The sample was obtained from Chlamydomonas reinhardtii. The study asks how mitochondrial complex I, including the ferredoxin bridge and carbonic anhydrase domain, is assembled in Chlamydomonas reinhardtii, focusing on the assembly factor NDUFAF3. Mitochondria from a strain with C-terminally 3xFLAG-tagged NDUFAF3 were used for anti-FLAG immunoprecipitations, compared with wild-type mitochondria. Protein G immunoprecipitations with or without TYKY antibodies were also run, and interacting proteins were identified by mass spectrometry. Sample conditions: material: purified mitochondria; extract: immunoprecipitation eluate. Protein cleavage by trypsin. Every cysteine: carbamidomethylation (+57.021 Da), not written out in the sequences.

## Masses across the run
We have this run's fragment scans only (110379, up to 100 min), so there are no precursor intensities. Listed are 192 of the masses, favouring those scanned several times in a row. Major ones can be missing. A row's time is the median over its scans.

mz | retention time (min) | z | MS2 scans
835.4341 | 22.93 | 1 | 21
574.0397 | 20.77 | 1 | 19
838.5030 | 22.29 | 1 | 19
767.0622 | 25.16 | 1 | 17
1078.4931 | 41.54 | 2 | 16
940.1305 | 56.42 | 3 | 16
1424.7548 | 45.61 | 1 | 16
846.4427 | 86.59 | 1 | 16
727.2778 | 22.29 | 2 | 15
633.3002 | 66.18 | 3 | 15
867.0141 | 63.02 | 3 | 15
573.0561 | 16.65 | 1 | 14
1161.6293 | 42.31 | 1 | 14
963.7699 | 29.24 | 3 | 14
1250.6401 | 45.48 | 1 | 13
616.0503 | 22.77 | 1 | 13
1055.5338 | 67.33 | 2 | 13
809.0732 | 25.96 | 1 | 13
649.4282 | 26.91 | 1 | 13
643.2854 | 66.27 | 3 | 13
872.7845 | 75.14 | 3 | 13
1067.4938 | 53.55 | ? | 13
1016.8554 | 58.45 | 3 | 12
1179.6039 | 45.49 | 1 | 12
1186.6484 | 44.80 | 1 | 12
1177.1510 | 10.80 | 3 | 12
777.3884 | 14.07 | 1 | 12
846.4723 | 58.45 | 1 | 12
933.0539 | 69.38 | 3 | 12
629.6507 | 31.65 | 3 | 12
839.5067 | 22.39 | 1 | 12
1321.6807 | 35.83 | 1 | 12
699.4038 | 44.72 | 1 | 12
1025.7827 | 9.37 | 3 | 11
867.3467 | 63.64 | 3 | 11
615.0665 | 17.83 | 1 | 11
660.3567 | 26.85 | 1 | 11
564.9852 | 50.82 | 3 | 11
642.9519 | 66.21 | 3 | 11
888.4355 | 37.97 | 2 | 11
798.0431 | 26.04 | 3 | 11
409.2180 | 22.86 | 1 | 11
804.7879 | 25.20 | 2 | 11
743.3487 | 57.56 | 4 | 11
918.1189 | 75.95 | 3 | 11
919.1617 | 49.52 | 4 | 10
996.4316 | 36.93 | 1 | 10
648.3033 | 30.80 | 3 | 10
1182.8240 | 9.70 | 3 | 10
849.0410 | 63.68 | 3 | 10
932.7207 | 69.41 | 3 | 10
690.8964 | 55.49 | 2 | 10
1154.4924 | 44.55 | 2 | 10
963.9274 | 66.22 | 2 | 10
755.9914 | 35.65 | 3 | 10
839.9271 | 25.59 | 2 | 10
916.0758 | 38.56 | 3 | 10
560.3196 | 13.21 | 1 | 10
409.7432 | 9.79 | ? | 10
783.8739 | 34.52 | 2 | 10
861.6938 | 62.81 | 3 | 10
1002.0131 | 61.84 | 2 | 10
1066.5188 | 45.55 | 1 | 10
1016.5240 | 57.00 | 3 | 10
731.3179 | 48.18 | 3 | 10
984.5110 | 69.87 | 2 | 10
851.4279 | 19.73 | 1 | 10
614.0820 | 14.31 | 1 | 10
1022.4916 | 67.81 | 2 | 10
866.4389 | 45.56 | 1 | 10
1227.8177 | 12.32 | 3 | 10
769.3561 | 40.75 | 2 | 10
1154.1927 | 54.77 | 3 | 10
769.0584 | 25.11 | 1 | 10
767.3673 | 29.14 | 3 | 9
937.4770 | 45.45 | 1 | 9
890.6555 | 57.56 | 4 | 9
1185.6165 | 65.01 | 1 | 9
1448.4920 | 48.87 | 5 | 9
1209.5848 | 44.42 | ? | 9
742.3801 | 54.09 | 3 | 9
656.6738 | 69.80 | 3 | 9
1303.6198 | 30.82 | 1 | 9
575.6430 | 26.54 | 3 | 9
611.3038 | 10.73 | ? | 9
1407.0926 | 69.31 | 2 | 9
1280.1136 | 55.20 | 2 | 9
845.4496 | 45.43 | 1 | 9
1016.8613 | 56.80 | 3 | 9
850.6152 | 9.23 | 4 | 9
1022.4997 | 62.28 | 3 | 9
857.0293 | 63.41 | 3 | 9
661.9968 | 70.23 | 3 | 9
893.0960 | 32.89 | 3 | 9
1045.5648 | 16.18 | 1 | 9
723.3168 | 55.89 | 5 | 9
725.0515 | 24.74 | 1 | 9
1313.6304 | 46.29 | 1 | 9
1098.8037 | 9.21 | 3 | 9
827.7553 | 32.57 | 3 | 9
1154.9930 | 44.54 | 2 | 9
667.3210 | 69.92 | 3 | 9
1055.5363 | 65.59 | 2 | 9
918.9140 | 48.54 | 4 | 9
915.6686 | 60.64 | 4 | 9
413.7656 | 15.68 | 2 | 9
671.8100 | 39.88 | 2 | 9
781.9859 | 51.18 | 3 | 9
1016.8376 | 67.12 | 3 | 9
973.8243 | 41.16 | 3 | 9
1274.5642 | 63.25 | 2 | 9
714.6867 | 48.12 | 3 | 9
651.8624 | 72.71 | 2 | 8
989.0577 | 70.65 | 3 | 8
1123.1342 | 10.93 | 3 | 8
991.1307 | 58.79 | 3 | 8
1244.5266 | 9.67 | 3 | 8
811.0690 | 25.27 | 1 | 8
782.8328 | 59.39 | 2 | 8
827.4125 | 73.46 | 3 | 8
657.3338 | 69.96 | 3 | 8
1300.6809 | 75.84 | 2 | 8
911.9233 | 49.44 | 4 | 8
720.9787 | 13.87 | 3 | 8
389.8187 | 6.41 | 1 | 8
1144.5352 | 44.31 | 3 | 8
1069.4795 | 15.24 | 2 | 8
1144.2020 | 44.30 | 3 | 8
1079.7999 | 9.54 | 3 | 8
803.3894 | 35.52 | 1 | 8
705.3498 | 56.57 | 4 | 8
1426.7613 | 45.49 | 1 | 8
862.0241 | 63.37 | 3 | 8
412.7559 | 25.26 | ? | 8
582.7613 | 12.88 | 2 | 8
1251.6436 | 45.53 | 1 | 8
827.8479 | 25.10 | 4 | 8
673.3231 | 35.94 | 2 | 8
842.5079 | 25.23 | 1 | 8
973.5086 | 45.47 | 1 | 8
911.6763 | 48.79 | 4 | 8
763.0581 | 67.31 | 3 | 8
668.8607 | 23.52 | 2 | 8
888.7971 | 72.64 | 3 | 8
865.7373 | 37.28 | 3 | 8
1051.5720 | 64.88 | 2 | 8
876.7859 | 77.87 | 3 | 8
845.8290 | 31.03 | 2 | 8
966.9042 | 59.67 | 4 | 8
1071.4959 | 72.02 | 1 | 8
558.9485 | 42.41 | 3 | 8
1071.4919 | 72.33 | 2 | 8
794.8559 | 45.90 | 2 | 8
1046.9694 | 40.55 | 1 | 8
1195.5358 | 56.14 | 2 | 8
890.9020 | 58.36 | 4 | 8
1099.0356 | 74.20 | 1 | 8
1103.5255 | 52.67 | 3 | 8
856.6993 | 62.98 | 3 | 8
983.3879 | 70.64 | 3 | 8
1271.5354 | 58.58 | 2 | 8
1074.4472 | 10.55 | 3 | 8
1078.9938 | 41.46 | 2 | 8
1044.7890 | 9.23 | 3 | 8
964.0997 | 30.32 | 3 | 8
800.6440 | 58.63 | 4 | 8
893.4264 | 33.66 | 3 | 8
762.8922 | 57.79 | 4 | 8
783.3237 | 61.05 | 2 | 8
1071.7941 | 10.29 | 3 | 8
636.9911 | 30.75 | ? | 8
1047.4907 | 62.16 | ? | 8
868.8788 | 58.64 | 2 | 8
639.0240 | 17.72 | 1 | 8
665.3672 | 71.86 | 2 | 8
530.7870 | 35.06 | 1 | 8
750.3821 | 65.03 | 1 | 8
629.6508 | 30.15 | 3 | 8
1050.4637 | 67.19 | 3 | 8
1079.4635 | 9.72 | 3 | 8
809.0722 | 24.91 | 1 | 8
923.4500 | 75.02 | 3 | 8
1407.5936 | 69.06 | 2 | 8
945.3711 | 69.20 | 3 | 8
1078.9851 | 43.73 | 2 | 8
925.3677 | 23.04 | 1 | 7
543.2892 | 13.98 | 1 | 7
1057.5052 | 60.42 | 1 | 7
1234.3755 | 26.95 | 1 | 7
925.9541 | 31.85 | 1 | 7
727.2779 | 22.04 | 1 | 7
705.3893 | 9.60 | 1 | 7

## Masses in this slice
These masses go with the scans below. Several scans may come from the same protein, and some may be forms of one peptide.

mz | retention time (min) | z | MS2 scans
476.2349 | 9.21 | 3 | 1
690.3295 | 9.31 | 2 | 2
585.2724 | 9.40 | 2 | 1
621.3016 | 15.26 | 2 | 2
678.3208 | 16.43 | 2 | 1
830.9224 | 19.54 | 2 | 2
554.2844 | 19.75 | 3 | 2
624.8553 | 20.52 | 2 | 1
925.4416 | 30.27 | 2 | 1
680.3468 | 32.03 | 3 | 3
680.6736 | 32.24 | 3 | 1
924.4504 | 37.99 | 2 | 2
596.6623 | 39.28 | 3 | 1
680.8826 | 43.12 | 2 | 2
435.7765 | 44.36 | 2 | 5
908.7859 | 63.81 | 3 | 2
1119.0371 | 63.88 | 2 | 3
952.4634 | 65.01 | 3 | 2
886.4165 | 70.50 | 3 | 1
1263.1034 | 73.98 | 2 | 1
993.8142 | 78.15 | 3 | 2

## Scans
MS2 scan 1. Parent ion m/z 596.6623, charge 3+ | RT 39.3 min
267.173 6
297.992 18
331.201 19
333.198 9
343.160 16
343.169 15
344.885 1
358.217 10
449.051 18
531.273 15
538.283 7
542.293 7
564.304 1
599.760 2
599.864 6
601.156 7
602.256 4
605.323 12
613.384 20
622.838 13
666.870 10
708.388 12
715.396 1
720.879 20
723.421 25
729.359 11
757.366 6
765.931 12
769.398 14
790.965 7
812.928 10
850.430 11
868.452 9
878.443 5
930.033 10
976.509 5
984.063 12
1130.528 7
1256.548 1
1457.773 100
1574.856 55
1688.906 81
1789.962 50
Suggested sequence: VNEIVKEVFQRDPSK
Probability correct: 0.90
From: Uncharacterized protein (CHLRE_09g393200v5, A0A2K3DDD4)
Matched peaks: 331.201 y3, 333.198 b6-H2O++, 343.160 b3, 538.283 b5-NH3, 666.870 y11++, 720.879 b12-NH3++, 723.421 y12++, 769.398 b13-NH3++, 812.928 b14-NH3++, 976.509 y8, 1457.773 b12, 1574.856 y13, 1688.906 y14

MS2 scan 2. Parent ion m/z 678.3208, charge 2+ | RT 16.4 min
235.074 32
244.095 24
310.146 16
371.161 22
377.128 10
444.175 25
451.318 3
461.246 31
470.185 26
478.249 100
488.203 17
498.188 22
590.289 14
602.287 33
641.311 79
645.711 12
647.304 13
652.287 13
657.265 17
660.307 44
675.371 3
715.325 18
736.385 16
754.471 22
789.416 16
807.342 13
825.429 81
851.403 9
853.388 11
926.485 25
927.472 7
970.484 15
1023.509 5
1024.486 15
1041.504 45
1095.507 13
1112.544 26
Suggested sequence: NEADTAIYTTEK
Probability correct: 0.99
From: Uncharacterized protein (CHLRE_09g393200v5, A0A2K3DDD4)
Matched peaks: 244.095 b2, 478.249 y4, 641.311 y5, 715.325 b7, 736.385 y6-H2O, 825.429 y7, 926.485 y8, 1023.509 y9-H2O, 1024.486 y9-NH3, 1041.504 y9, 1095.507 y10-NH3, 1112.544 y10

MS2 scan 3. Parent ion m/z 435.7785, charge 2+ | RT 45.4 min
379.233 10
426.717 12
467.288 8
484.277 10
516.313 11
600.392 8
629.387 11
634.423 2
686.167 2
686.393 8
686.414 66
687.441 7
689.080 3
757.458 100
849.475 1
Suggested sequence: IAGLEVLR
Probability correct: 0.90
From: Uncharacterized protein (CHLRE_09g393200v5, A0A2K3DDD4)
Matched peaks: 379.233 y7++, 484.277 b5, 516.313 y4, 629.387 y5, 686.414 y6, 757.458 y7

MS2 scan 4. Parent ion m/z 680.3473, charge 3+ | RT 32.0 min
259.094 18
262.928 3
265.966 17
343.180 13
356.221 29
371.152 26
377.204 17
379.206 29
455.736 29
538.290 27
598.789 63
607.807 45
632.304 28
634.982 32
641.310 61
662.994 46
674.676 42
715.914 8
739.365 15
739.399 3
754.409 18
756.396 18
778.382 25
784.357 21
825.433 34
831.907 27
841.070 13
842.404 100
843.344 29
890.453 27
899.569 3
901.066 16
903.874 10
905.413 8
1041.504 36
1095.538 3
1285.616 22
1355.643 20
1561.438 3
Compared with scan 2, this peptide measures about 683.39 Da heavier. Recurring here: that scan's y5, y7 and y9.
Suggested sequence: ELIEAKNEADTAIYTTEK
Probability correct: 0.90
From: Uncharacterized protein (CHLRE_09g393200v5, A0A2K3DDD4)
Matched peaks: 356.221 b3, 377.204 y3, 455.736 b8-NH3++, 538.290 b5-H2O, 598.789 b11-H2O++, 607.807 b11++, 641.310 y5, 674.676 p-NH3+++, 754.409 y6, 825.433 y7, 831.907 b15++, 842.404 y15++, 890.453 y16-NH3++, 1041.504 y9, 1095.538 b10-H2O, 1285.616 b12, 1355.643 y12

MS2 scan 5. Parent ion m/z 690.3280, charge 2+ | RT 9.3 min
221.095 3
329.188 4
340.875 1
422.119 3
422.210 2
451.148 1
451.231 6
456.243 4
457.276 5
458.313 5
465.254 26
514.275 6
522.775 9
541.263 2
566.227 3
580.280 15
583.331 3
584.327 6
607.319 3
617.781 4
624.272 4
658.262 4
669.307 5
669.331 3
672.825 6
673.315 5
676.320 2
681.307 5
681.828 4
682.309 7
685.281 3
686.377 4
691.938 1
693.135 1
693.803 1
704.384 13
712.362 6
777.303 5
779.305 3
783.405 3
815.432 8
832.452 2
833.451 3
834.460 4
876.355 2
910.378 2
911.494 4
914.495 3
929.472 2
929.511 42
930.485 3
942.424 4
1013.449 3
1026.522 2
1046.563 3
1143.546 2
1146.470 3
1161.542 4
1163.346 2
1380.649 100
Suggested sequence: GYDDPQTQKEAK
Probability correct: 0.99
From: Uncharacterized protein (CHLRE_09g393200v5, A0A2K3DDD4)
Matched peaks: 221.095 b2, 329.188 y3-H2O, 451.148 b4, 456.243 y8-H2O++, 457.276 y4-H2O, 465.254 y8++, 522.775 y9++, 580.280 y10++, 681.307 p-H2O++, 686.377 y6-H2O, 704.384 y6, 712.362 int PQTQKE, 777.303 b7, 815.432 y7-NH3, 832.452 y7, 911.494 y8-H2O, 929.511 y8, 1026.522 y9-H2O

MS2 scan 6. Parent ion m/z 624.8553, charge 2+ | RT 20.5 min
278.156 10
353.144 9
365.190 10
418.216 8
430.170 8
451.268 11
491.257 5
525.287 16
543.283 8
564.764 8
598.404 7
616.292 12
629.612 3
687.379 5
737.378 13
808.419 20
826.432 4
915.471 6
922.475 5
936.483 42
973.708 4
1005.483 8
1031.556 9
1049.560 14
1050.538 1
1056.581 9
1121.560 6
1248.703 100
Suggested sequence: AKIQALSTASMK
Probability correct: 0.99
From: Uncharacterized protein (CHLRE_09g393200v5, A0A2K3DDD4)
Matched peaks: 278.156 y2, 365.190 y3, 418.216 y4-H2O, 525.287 y10++, 543.283 b11-NH3++, 737.378 y7, 808.419 y8, 936.483 y9, 1031.556 y10-H2O, 1049.560 y10, 1248.703 p

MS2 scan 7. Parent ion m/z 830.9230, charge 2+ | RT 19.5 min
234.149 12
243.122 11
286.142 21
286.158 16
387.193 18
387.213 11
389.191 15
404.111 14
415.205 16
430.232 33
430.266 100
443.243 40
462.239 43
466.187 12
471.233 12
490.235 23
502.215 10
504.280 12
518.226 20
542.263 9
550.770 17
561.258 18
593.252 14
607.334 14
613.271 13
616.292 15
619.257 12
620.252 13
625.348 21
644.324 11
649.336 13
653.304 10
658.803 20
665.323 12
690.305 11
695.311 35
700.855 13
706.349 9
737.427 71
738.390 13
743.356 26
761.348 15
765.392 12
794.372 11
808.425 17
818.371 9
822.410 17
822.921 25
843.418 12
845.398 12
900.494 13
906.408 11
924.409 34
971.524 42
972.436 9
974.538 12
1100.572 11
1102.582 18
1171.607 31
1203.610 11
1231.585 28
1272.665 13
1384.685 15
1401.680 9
Suggested sequence: MKETAEAYLGHPVSK
Probability correct: 0.99
From: Uncharacterized protein (CHLRE_09g393200v5, A0A2K3DDD4)
Matched peaks: 234.149 y2, 389.191 b3, 430.232 int KETA, 430.266 y4, 462.239 a4, 471.233 int YLGH, 490.235 b4, 616.292 b11++, 690.305 b6, 737.427 y7, 761.348 b7, 765.392 y14++, 822.410 p-NH3++, 900.494 y8, 906.408 b8-H2O, 924.409 b8, 971.524 y9, 1100.572 y10, 1171.607 y11, 1231.585 b11, 1272.665 y12, 1384.685 y13-NH3, 1401.680 y13

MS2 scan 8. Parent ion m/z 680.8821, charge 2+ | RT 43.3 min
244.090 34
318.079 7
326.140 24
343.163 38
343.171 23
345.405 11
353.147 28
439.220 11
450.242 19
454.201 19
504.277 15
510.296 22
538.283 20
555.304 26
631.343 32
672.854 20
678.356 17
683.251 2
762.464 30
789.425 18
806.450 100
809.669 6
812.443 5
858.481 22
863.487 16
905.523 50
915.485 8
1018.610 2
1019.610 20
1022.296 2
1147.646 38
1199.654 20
Suggested sequence: VNEIVKEVFQR
Probability correct: 0.99
From: Uncharacterized protein (CHLRE_09g393200v5, A0A2K3DDD4)
Matched peaks: 244.090 int NE, 326.140 b3-NH3, 343.163 b3, 439.220 b4-NH3, 450.242 y3, 504.277 int KEVF, 538.283 b5-NH3, 555.304 b5, 631.343 y10++, 678.356 y5, 789.425 y6-NH3, 806.450 y6, 812.443 b7, 905.523 y7, 1018.610 y8, 1147.646 y9

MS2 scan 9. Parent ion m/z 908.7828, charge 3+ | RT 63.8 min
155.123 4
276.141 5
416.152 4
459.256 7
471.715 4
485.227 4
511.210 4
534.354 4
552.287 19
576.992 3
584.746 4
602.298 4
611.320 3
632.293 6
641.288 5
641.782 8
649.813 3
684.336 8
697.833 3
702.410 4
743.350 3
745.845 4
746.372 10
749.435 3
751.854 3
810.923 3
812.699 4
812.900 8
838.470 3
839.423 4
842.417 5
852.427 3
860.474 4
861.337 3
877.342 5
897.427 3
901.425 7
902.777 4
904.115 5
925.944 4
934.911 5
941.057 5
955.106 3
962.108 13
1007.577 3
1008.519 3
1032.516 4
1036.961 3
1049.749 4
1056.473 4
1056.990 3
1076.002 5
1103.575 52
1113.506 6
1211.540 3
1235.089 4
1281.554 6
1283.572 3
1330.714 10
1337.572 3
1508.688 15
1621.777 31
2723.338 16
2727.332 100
Suggested sequence: AKCELSSTTSTDINLPFITADASGPK
Probability correct: 0.90
From: Uncharacterized protein (CHLRE_09g393200v5, A0A2K3DDD4)
Matched peaks: 459.256 y5, 552.287 y11++, 602.298 b5, 641.288 b12++, 697.833 b13++, 745.845 b14-H2O++, 746.372 y8, 842.417 y9-NH3, 902.777 p-H2O+++, 1103.575 y11, 1281.554 b12, 1330.714 y13, 1508.688 b14, 1621.777 b15

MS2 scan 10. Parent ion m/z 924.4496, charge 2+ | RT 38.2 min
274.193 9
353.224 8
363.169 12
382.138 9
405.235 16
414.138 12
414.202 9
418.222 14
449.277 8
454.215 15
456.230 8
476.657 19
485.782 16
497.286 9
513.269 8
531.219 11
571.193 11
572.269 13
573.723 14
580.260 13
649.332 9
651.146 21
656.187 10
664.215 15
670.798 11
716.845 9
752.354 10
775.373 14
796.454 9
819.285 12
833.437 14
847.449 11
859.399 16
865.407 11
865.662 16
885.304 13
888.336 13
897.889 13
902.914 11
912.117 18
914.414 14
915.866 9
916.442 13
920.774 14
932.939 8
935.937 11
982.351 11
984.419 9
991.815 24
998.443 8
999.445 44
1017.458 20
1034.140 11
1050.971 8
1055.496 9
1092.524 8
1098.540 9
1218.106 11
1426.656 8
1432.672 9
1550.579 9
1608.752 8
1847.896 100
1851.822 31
Suggested sequence: IQSSGGLSDDQINQMVR
Probability correct: 0.60
From: Uncharacterized protein (CHLRE_09g393200v5, A0A2K3DDD4), if the peptide is right
Matched peaks: 405.235 y3, 716.845 y13++, 859.399 y16-NH3++, 1426.656 b14-NH3, 1432.672 y13, 1847.896 p

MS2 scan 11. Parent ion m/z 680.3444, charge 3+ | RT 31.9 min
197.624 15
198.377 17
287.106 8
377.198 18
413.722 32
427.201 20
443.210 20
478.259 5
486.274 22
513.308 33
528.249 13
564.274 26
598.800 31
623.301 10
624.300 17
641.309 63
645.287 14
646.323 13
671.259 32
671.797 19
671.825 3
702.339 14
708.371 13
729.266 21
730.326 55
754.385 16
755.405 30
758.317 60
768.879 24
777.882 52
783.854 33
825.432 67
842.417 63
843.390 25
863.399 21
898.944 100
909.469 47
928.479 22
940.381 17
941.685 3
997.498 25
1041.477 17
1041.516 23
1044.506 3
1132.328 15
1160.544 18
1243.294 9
The same precursor as scan 4 and at about the same time. Shared peaks include scan 4's y3, y5, y7, y9 and y15++.
Suggested sequence: ELIEAKNEADTAIYTTEK
Probability correct: 0.99
From: Uncharacterized protein (CHLRE_09g393200v5, A0A2K3DDD4)
Matched peaks: 377.198 y3, 478.259 y4, 598.800 b11-H2O++, 623.301 y5-H2O, 624.300 y5-NH3, 641.309 y5, 754.385 y6, 768.879 y14-H2O++, 777.882 y14++, 825.432 y7, 842.417 y15++, 898.944 y16++, 909.469 b8-H2O, 1041.516 y9

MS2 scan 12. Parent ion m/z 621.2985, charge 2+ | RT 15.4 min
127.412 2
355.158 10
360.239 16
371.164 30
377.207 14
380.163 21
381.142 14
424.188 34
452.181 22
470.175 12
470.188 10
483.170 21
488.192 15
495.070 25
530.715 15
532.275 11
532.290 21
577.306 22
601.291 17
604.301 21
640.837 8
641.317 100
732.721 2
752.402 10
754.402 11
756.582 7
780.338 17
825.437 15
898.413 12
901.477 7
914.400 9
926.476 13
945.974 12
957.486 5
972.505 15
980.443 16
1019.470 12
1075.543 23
Against scan 2, the neutral mass is about 114.04 Da lighter. The peaks in common include scan 2's y5, y7 and y8. Moved by the same mass: that scan's b7 to 601.291 (b6 here).
Suggested sequence: EADTAIYTTEK
Probability correct: 0.99
From: Uncharacterized protein (CHLRE_09g393200v5, A0A2K3DDD4)
Matched peaks: 377.207 y3, 470.188 b5-H2O, 488.192 b5, 601.291 b6, 641.317 y5, 754.402 y6, 825.437 y7, 926.476 y8

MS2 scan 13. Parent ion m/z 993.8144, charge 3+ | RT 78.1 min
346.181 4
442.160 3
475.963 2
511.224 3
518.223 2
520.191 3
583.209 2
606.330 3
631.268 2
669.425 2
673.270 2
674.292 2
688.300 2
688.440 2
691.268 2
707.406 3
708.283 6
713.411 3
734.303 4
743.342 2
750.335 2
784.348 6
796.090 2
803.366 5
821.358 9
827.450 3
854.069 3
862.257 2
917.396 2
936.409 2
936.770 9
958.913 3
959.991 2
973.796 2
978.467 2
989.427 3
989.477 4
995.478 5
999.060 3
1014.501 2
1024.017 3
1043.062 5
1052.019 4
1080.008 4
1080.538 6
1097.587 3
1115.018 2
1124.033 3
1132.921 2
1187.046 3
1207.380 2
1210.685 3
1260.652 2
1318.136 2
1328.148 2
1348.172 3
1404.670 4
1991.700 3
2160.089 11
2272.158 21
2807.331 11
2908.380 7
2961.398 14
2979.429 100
Suggested sequence: ATN[Deamidated]GDTFLGGEDFDNTILNYLVGEFKK
Probability correct: 0.85
From: Uncharacterized protein (CHLRE_09g393200v5, A0A2K3DDD4)
Matched peaks: 442.160 b5-H2O, 691.268 b7-NH3, 707.406 y6, 708.283 b7, 803.366 b8-H2O, 821.358 b8, 827.450 y14++, 917.396 b10-H2O, 1014.501 y17-NH3++, 1097.587 y9, 1210.685 y10, 1260.652 y22++, 1318.136 y23++, 2272.158 y20, 2807.331 y25, 2908.380 y26, 2979.429 p

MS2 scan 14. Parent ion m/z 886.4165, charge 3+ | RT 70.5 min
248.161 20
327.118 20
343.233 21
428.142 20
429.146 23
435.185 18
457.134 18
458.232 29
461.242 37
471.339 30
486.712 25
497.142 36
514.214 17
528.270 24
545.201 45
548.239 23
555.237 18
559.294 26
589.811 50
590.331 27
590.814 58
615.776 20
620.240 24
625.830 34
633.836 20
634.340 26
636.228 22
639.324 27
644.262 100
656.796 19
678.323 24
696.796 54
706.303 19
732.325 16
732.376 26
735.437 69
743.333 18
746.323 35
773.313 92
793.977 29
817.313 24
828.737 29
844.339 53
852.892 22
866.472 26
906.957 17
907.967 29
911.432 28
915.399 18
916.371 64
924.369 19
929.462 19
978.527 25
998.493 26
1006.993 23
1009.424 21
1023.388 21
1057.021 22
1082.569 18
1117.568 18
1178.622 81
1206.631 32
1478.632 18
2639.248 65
Suggested sequence: N[Deamidated]GDAWVEAAGQQYSPSQMGAFVLTK picked at isotope +1
Probability correct: 0.85
From: Uncharacterized protein (CHLRE_09g393200v5, A0A2K3DDD4)
Matched peaks: 248.161 y2, 343.233 y3-H2O, 435.185 int YSPS, 545.201 b5, 589.811 y11++, 644.262 b6, 735.437 y7, 773.313 b7, 828.737 y23+++, 844.339 b8, 866.472 y8, 906.957 y17++, 915.399 b9, 998.493 y19-NH3++, 1006.993 y19++, 1178.622 y11, 1478.632 b14

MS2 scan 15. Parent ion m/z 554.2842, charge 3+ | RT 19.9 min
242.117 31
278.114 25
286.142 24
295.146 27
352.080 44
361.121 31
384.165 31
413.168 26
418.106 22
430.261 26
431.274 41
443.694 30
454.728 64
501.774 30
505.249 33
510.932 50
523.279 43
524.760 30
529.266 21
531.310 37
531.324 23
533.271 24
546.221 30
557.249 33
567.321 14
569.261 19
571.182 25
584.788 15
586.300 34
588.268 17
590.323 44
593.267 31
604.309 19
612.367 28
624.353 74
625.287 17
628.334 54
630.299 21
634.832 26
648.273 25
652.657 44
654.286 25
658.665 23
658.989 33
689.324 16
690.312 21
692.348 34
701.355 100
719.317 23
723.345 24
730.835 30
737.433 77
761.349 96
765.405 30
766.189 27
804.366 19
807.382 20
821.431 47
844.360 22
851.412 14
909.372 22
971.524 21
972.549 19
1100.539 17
The same neutral mass as scan 7, in a different charge state and at about the same time. Recurring here: that scan's b6, b7, y4, y7, y9 and y14++.
Suggested sequence: MKETAEAYLGHPVSK
Probability correct: 0.99
From: Uncharacterized protein (CHLRE_09g393200v5, A0A2K3DDD4)
Matched peaks: 430.261 y4, 567.321 y5, 586.300 y11++, 624.353 y6, 690.312 b6, 692.348 y13-H2O++, 701.355 y13++, 737.433 y7, 761.349 b7, 765.405 y14++, 971.524 y9

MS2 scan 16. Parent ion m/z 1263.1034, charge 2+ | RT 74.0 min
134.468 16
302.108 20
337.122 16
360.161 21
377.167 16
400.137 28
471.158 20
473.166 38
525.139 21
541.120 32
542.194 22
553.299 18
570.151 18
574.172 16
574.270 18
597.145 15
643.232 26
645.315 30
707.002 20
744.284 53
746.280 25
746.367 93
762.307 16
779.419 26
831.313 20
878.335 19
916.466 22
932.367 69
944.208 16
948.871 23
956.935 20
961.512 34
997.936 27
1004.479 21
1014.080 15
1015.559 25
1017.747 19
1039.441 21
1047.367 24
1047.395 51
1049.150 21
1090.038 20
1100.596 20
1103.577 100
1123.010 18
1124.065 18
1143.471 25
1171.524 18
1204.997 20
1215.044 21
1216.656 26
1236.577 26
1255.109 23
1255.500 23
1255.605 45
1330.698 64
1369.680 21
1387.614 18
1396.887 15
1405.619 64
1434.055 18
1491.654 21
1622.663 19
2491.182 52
Relative to scan 9, this peptide measures about 199.13 Da lighter. Shared peaks include scan 9's y8, y11 and y13.
Suggested sequence: CELSSTTSTDINLPFITADASGPK
Probability correct: 0.60
From: Uncharacterized protein (CHLRE_09g393200v5, A0A2K3DDD4), if the peptide is right
Matched peaks: 377.167 int SSTT, 645.315 y7, 746.367 y8, 1103.577 y11, 1216.656 y12, 1330.698 y13, 1405.619 b13-NH3

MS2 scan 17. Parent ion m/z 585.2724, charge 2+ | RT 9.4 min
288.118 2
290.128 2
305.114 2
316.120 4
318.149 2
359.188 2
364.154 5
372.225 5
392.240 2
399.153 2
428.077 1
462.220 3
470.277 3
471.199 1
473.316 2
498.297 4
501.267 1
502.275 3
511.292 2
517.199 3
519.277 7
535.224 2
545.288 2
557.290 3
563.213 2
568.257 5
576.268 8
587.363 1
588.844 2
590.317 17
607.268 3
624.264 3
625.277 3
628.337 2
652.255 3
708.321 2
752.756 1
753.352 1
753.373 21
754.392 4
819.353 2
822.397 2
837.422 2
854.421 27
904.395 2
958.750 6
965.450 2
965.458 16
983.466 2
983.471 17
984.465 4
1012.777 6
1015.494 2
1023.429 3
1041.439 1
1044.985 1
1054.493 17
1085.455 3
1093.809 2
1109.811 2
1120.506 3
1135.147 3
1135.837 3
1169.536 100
Suggested sequence: DAETYAEKDK
Probability correct: 0.99
From: Uncharacterized protein (CHLRE_09g393200v5, A0A2K3DDD4)
Matched peaks: 288.118 a3, 316.120 b3, 372.225 y3-H2O, 399.153 b4-H2O, 501.267 y4-H2O, 519.277 y4, 576.268 p-H2O++, 590.317 y5, 753.373 y6, 854.421 y7, 965.458 y8-H2O, 983.466 y8, 1023.429 b9, 1054.493 y9, 1169.536 p

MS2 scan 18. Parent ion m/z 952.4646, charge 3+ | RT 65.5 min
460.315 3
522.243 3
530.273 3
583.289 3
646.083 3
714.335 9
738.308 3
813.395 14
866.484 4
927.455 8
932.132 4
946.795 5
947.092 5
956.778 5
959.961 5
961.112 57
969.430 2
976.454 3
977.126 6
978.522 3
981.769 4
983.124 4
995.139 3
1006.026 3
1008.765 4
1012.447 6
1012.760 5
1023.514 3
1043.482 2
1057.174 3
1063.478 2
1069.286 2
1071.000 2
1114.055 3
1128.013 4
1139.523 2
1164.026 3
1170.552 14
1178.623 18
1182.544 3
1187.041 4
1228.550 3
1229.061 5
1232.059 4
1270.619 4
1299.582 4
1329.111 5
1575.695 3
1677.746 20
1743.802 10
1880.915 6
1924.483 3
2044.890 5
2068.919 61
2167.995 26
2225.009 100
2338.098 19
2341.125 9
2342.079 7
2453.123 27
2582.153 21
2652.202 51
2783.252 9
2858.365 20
Suggested sequence: AKN[Deamidated]GDAWVEAAGQQYSPSQMGAFVLTK
Probability correct: 0.50
From: Uncharacterized protein (CHLRE_09g393200v5, A0A2K3DDD4), if the peptide is right
Matched peaks: 460.315 y4, 522.243 b10++, 714.335 b14++, 866.484 y8, 946.795 p-NH3+++, 1043.482 b10, 1178.623 y11, 1299.582 b13, 1677.746 b16

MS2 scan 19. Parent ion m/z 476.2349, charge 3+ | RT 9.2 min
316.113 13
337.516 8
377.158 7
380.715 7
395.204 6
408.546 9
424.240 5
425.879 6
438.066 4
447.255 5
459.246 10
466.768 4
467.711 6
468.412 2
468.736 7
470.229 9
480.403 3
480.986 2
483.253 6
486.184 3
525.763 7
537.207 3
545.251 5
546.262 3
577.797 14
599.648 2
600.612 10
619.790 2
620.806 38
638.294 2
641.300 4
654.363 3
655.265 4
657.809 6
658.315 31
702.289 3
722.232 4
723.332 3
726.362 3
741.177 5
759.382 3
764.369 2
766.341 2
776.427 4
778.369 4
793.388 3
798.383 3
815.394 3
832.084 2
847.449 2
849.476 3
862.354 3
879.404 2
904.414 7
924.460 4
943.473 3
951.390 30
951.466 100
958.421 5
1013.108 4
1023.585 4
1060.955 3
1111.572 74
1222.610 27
Against scan 17, this peptide measures about 257.15 Da heavier. Shared peaks include that scan's b3. Shifted by that mass: that scan's y4 to 776.427 (y6 here), y7 to 1111.572 (y9 here).
Suggested sequence: DAETYAEKDKTR
Probability correct: 0.70
From: Uncharacterized protein (CHLRE_09g393200v5, A0A2K3DDD4), if the peptide is right
Matched peaks: 316.113 b3, 424.240 y7++, 470.229 p-H2O+++, 620.806 y10++, 776.427 y6, 847.449 y7, 1111.572 y9, 1222.610 y10-H2O

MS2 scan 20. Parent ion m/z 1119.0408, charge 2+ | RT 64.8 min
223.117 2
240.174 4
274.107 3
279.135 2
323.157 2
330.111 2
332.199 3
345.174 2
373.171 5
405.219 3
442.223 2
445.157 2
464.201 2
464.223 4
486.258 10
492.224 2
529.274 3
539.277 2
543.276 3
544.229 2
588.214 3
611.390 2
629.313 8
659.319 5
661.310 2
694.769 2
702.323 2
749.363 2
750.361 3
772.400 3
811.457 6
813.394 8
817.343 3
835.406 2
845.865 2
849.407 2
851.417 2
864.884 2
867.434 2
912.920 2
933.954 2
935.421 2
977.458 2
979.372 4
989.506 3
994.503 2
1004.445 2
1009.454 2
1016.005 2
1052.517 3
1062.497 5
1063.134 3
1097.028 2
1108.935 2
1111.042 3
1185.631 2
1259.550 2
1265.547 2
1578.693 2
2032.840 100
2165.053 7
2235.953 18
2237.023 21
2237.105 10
Suggested sequence: SDAVIGIDLGTTNSCVAVMEGK
Probability correct: 0.60
From: Uncharacterized protein (CHLRE_09g393200v5, A0A2K3DDD4), if the peptide is right
Matched peaks: 274.107 b3, 373.171 b4, 464.223 y4, 486.258 b5, 543.276 b6

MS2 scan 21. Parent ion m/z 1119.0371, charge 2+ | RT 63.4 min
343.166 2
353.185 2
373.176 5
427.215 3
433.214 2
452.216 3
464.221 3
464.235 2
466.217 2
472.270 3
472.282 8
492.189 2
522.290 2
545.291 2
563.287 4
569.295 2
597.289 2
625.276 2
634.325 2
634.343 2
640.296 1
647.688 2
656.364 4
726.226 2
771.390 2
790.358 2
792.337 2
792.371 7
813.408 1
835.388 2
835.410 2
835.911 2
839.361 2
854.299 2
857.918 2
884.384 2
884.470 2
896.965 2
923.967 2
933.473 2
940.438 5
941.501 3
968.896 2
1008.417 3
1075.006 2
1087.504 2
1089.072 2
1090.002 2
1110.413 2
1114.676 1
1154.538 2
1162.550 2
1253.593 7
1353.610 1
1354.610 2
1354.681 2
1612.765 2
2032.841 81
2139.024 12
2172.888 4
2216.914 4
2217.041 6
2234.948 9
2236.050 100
Suggested sequence: SDAVIGIDLGTTNSCVAVMEGK
Probability correct: 0.90
From: Uncharacterized protein (CHLRE_09g393200v5, A0A2K3DDD4)
Matched peaks: 373.176 b4, 464.221 y4, 563.287 y5, 634.325 y6, 640.296 y12-NH3++, 656.364 b7, 771.390 b8, 884.470 b9, 923.967 y18-H2O++, 941.501 b10, 1353.610 y13, 1354.610 y13 isotope

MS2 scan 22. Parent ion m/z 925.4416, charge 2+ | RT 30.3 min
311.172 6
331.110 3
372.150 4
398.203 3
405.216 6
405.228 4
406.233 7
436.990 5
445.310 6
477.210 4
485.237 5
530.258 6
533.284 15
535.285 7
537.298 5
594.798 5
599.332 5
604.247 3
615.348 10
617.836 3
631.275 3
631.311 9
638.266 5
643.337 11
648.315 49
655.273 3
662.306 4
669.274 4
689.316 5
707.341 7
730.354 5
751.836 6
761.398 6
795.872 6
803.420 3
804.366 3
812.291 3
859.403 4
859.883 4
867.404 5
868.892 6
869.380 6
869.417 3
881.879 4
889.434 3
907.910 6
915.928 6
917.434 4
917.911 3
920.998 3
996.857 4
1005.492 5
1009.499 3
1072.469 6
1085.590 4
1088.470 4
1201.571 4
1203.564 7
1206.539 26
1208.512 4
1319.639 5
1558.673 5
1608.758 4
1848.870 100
Suggested sequence: IQSSGGLSDDQIN[Deamidated]QMVR picked at isotope +1
Probability correct: 0.90
From: Uncharacterized protein (CHLRE_09g393200v5, A0A2K3DDD4)
Matched peaks: 311.172 b3-H2O, 398.203 b4-H2O, 405.228 y3, 485.237 int QIN[Deamidated]Q, 530.258 b6, 533.284 y4, 615.348 a7, 631.275 y5-NH3, 643.337 b7, 648.315 y5, 751.836 y14-H2O++, 761.398 y6, 795.872 y15-NH3++, 804.366 y15++, 859.403 y16-H2O++, 859.883 y16-NH3++, 915.928 p-H2O++, 1088.470 b11, 1201.571 b12, 1206.539 y10, 1319.639 y11, 1558.673 b15-NH3, 1848.870 p

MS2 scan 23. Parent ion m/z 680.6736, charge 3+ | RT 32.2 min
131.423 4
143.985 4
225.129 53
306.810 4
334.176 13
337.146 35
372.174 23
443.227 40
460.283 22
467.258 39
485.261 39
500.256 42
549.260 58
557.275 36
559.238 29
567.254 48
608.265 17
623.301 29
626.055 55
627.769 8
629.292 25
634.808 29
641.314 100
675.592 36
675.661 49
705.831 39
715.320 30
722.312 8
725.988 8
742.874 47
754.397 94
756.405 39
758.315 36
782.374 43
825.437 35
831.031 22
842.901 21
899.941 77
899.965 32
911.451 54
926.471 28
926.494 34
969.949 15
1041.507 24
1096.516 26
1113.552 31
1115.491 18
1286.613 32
Against scan 4, the neutral mass is about 0.98 Da heavier. The peaks in common include scan 4's y5, y6, y7 and y9. Shifted by that mass, divided by the ion's charge: scan 4's b12 to 1286.613, y15++ to 842.901.
Suggested sequence: ELIEAKN[Deamidated]EADTAIYTTEK
Probability correct: 0.80
From: Uncharacterized protein (CHLRE_09g393200v5, A0A2K3DDD4), if the peptide is right
Matched peaks: 467.258 b4-H2O, 485.261 b4, 500.256 b9++, 549.260 b10-NH3++, 623.301 y5-H2O, 634.808 b12-H2O++, 641.314 y5, 754.397 y6, 825.437 y7, 842.901 y15++, 911.451 b8-NH3, 926.494 y8, 1041.507 y9, 1096.516 b10-H2O, 1286.613 b12

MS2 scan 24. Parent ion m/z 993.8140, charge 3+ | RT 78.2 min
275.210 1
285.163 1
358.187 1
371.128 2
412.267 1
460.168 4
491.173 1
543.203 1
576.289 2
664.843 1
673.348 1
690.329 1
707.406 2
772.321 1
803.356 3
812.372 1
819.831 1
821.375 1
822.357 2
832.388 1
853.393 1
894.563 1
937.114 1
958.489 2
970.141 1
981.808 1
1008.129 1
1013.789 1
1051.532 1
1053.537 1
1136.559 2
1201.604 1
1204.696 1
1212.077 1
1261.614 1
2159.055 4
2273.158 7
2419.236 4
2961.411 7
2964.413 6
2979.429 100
Suggested sequence: ATN[Deamidated]GDTFLGGEDFDNTILNYLVGEFKK
Probability correct: 0.80
From: Uncharacterized protein (CHLRE_09g393200v5, A0A2K3DDD4), if the peptide is right
Matched peaks: 275.210 y2, 460.168 b5, 543.203 b6-H2O, 707.406 y6, 803.356 b8-H2O, 821.375 b8, 958.489 y16++, 970.141 y26+++, 1051.532 y18++, 1136.559 y20++, 1201.604 y21-NH3++, 2159.055 y19, 2419.236 y21, 2979.429 p

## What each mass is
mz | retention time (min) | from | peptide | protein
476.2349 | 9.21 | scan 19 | DAETYAEKDKTR (uncertain) | Uncharacterized protein (A0A2K3DDD4), if the peptide is right
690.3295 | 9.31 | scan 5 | GYDDPQTQKEAK | Uncharacterized protein (A0A2K3DDD4)
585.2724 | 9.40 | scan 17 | DAETYAEKDK | Uncharacterized protein (A0A2K3DDD4)
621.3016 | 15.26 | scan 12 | EADTAIYTTEK | Uncharacterized protein (A0A2K3DDD4)
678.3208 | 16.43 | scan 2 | NEADTAIYTTEK | Uncharacterized protein (A0A2K3DDD4)
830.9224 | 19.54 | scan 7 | MKETAEAYLGHPVSK | Uncharacterized protein (A0A2K3DDD4)
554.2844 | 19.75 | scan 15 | MKETAEAYLGHPVSK | Uncharacterized protein (A0A2K3DDD4)
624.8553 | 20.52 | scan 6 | AKIQALSTASMK | Uncharacterized protein (A0A2K3DDD4)
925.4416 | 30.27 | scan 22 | IQSSGGLSDDQIN[Deamidated]QMVR picked at isotope +1 | Uncharacterized protein (A0A2K3DDD4)
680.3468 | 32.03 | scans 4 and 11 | ELIEAKNEADTAIYTTEK | Uncharacterized protein (A0A2K3DDD4)
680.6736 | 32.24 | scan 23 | ELIEAKN[Deamidated]EADTAIYTTEK (uncertain) | Uncharacterized protein (A0A2K3DDD4), if the peptide is right
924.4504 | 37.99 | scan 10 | IQSSGGLSDDQINQMVR (uncertain) | Uncharacterized protein (A0A2K3DDD4), if the peptide is right
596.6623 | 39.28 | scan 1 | VNEIVKEVFQRDPSK | Uncharacterized protein (A0A2K3DDD4)
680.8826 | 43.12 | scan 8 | VNEIVKEVFQR | Uncharacterized protein (A0A2K3DDD4)
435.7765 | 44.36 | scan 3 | IAGLEVLR | Uncharacterized protein (A0A2K3DDD4)
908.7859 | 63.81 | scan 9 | AKCELSSTTSTDINLPFITADASGPK | Uncharacterized protein (A0A2K3DDD4)
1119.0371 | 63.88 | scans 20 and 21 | SDAVIGIDLGTTNSCVAVMEGK | Uncharacterized protein (A0A2K3DDD4)
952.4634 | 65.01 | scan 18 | AKN[Deamidated]GDAWVEAAGQQYSPSQMGAFVLTK (uncertain) | Uncharacterized protein (A0A2K3DDD4), if the peptide is right
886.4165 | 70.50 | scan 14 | N[Deamidated]GDAWVEAAGQQYSPSQMGAFVLTK picked at isotope +1 | Uncharacterized protein (A0A2K3DDD4)
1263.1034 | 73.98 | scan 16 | CELSSTTSTDINLPFITADASGPK (uncertain) | Uncharacterized protein (A0A2K3DDD4), if the peptide is right
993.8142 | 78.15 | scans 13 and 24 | ATN[Deamidated]GDTFLGGEDFDNTILNYLVGEFKK | Uncharacterized protein (A0A2K3DDD4)

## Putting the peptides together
- Scans 1, 2, 3, 4, 5, 6, 7, 8, 9, 11, 12, 13, 14, 15, 17, 21 and 22: 15 peptides of Uncharacterized protein (CHLRE_09g393200v5, A0A2K3DDD4). These scans cover residues 39-60, 114-125, 136-175, 198-205, 252-278, 301-326, 381-395, 533-559, 563-580 and 618-629 of its 663 residues. Scans 10, 16, 18, 19, 20, 23 and 24 may belong here too.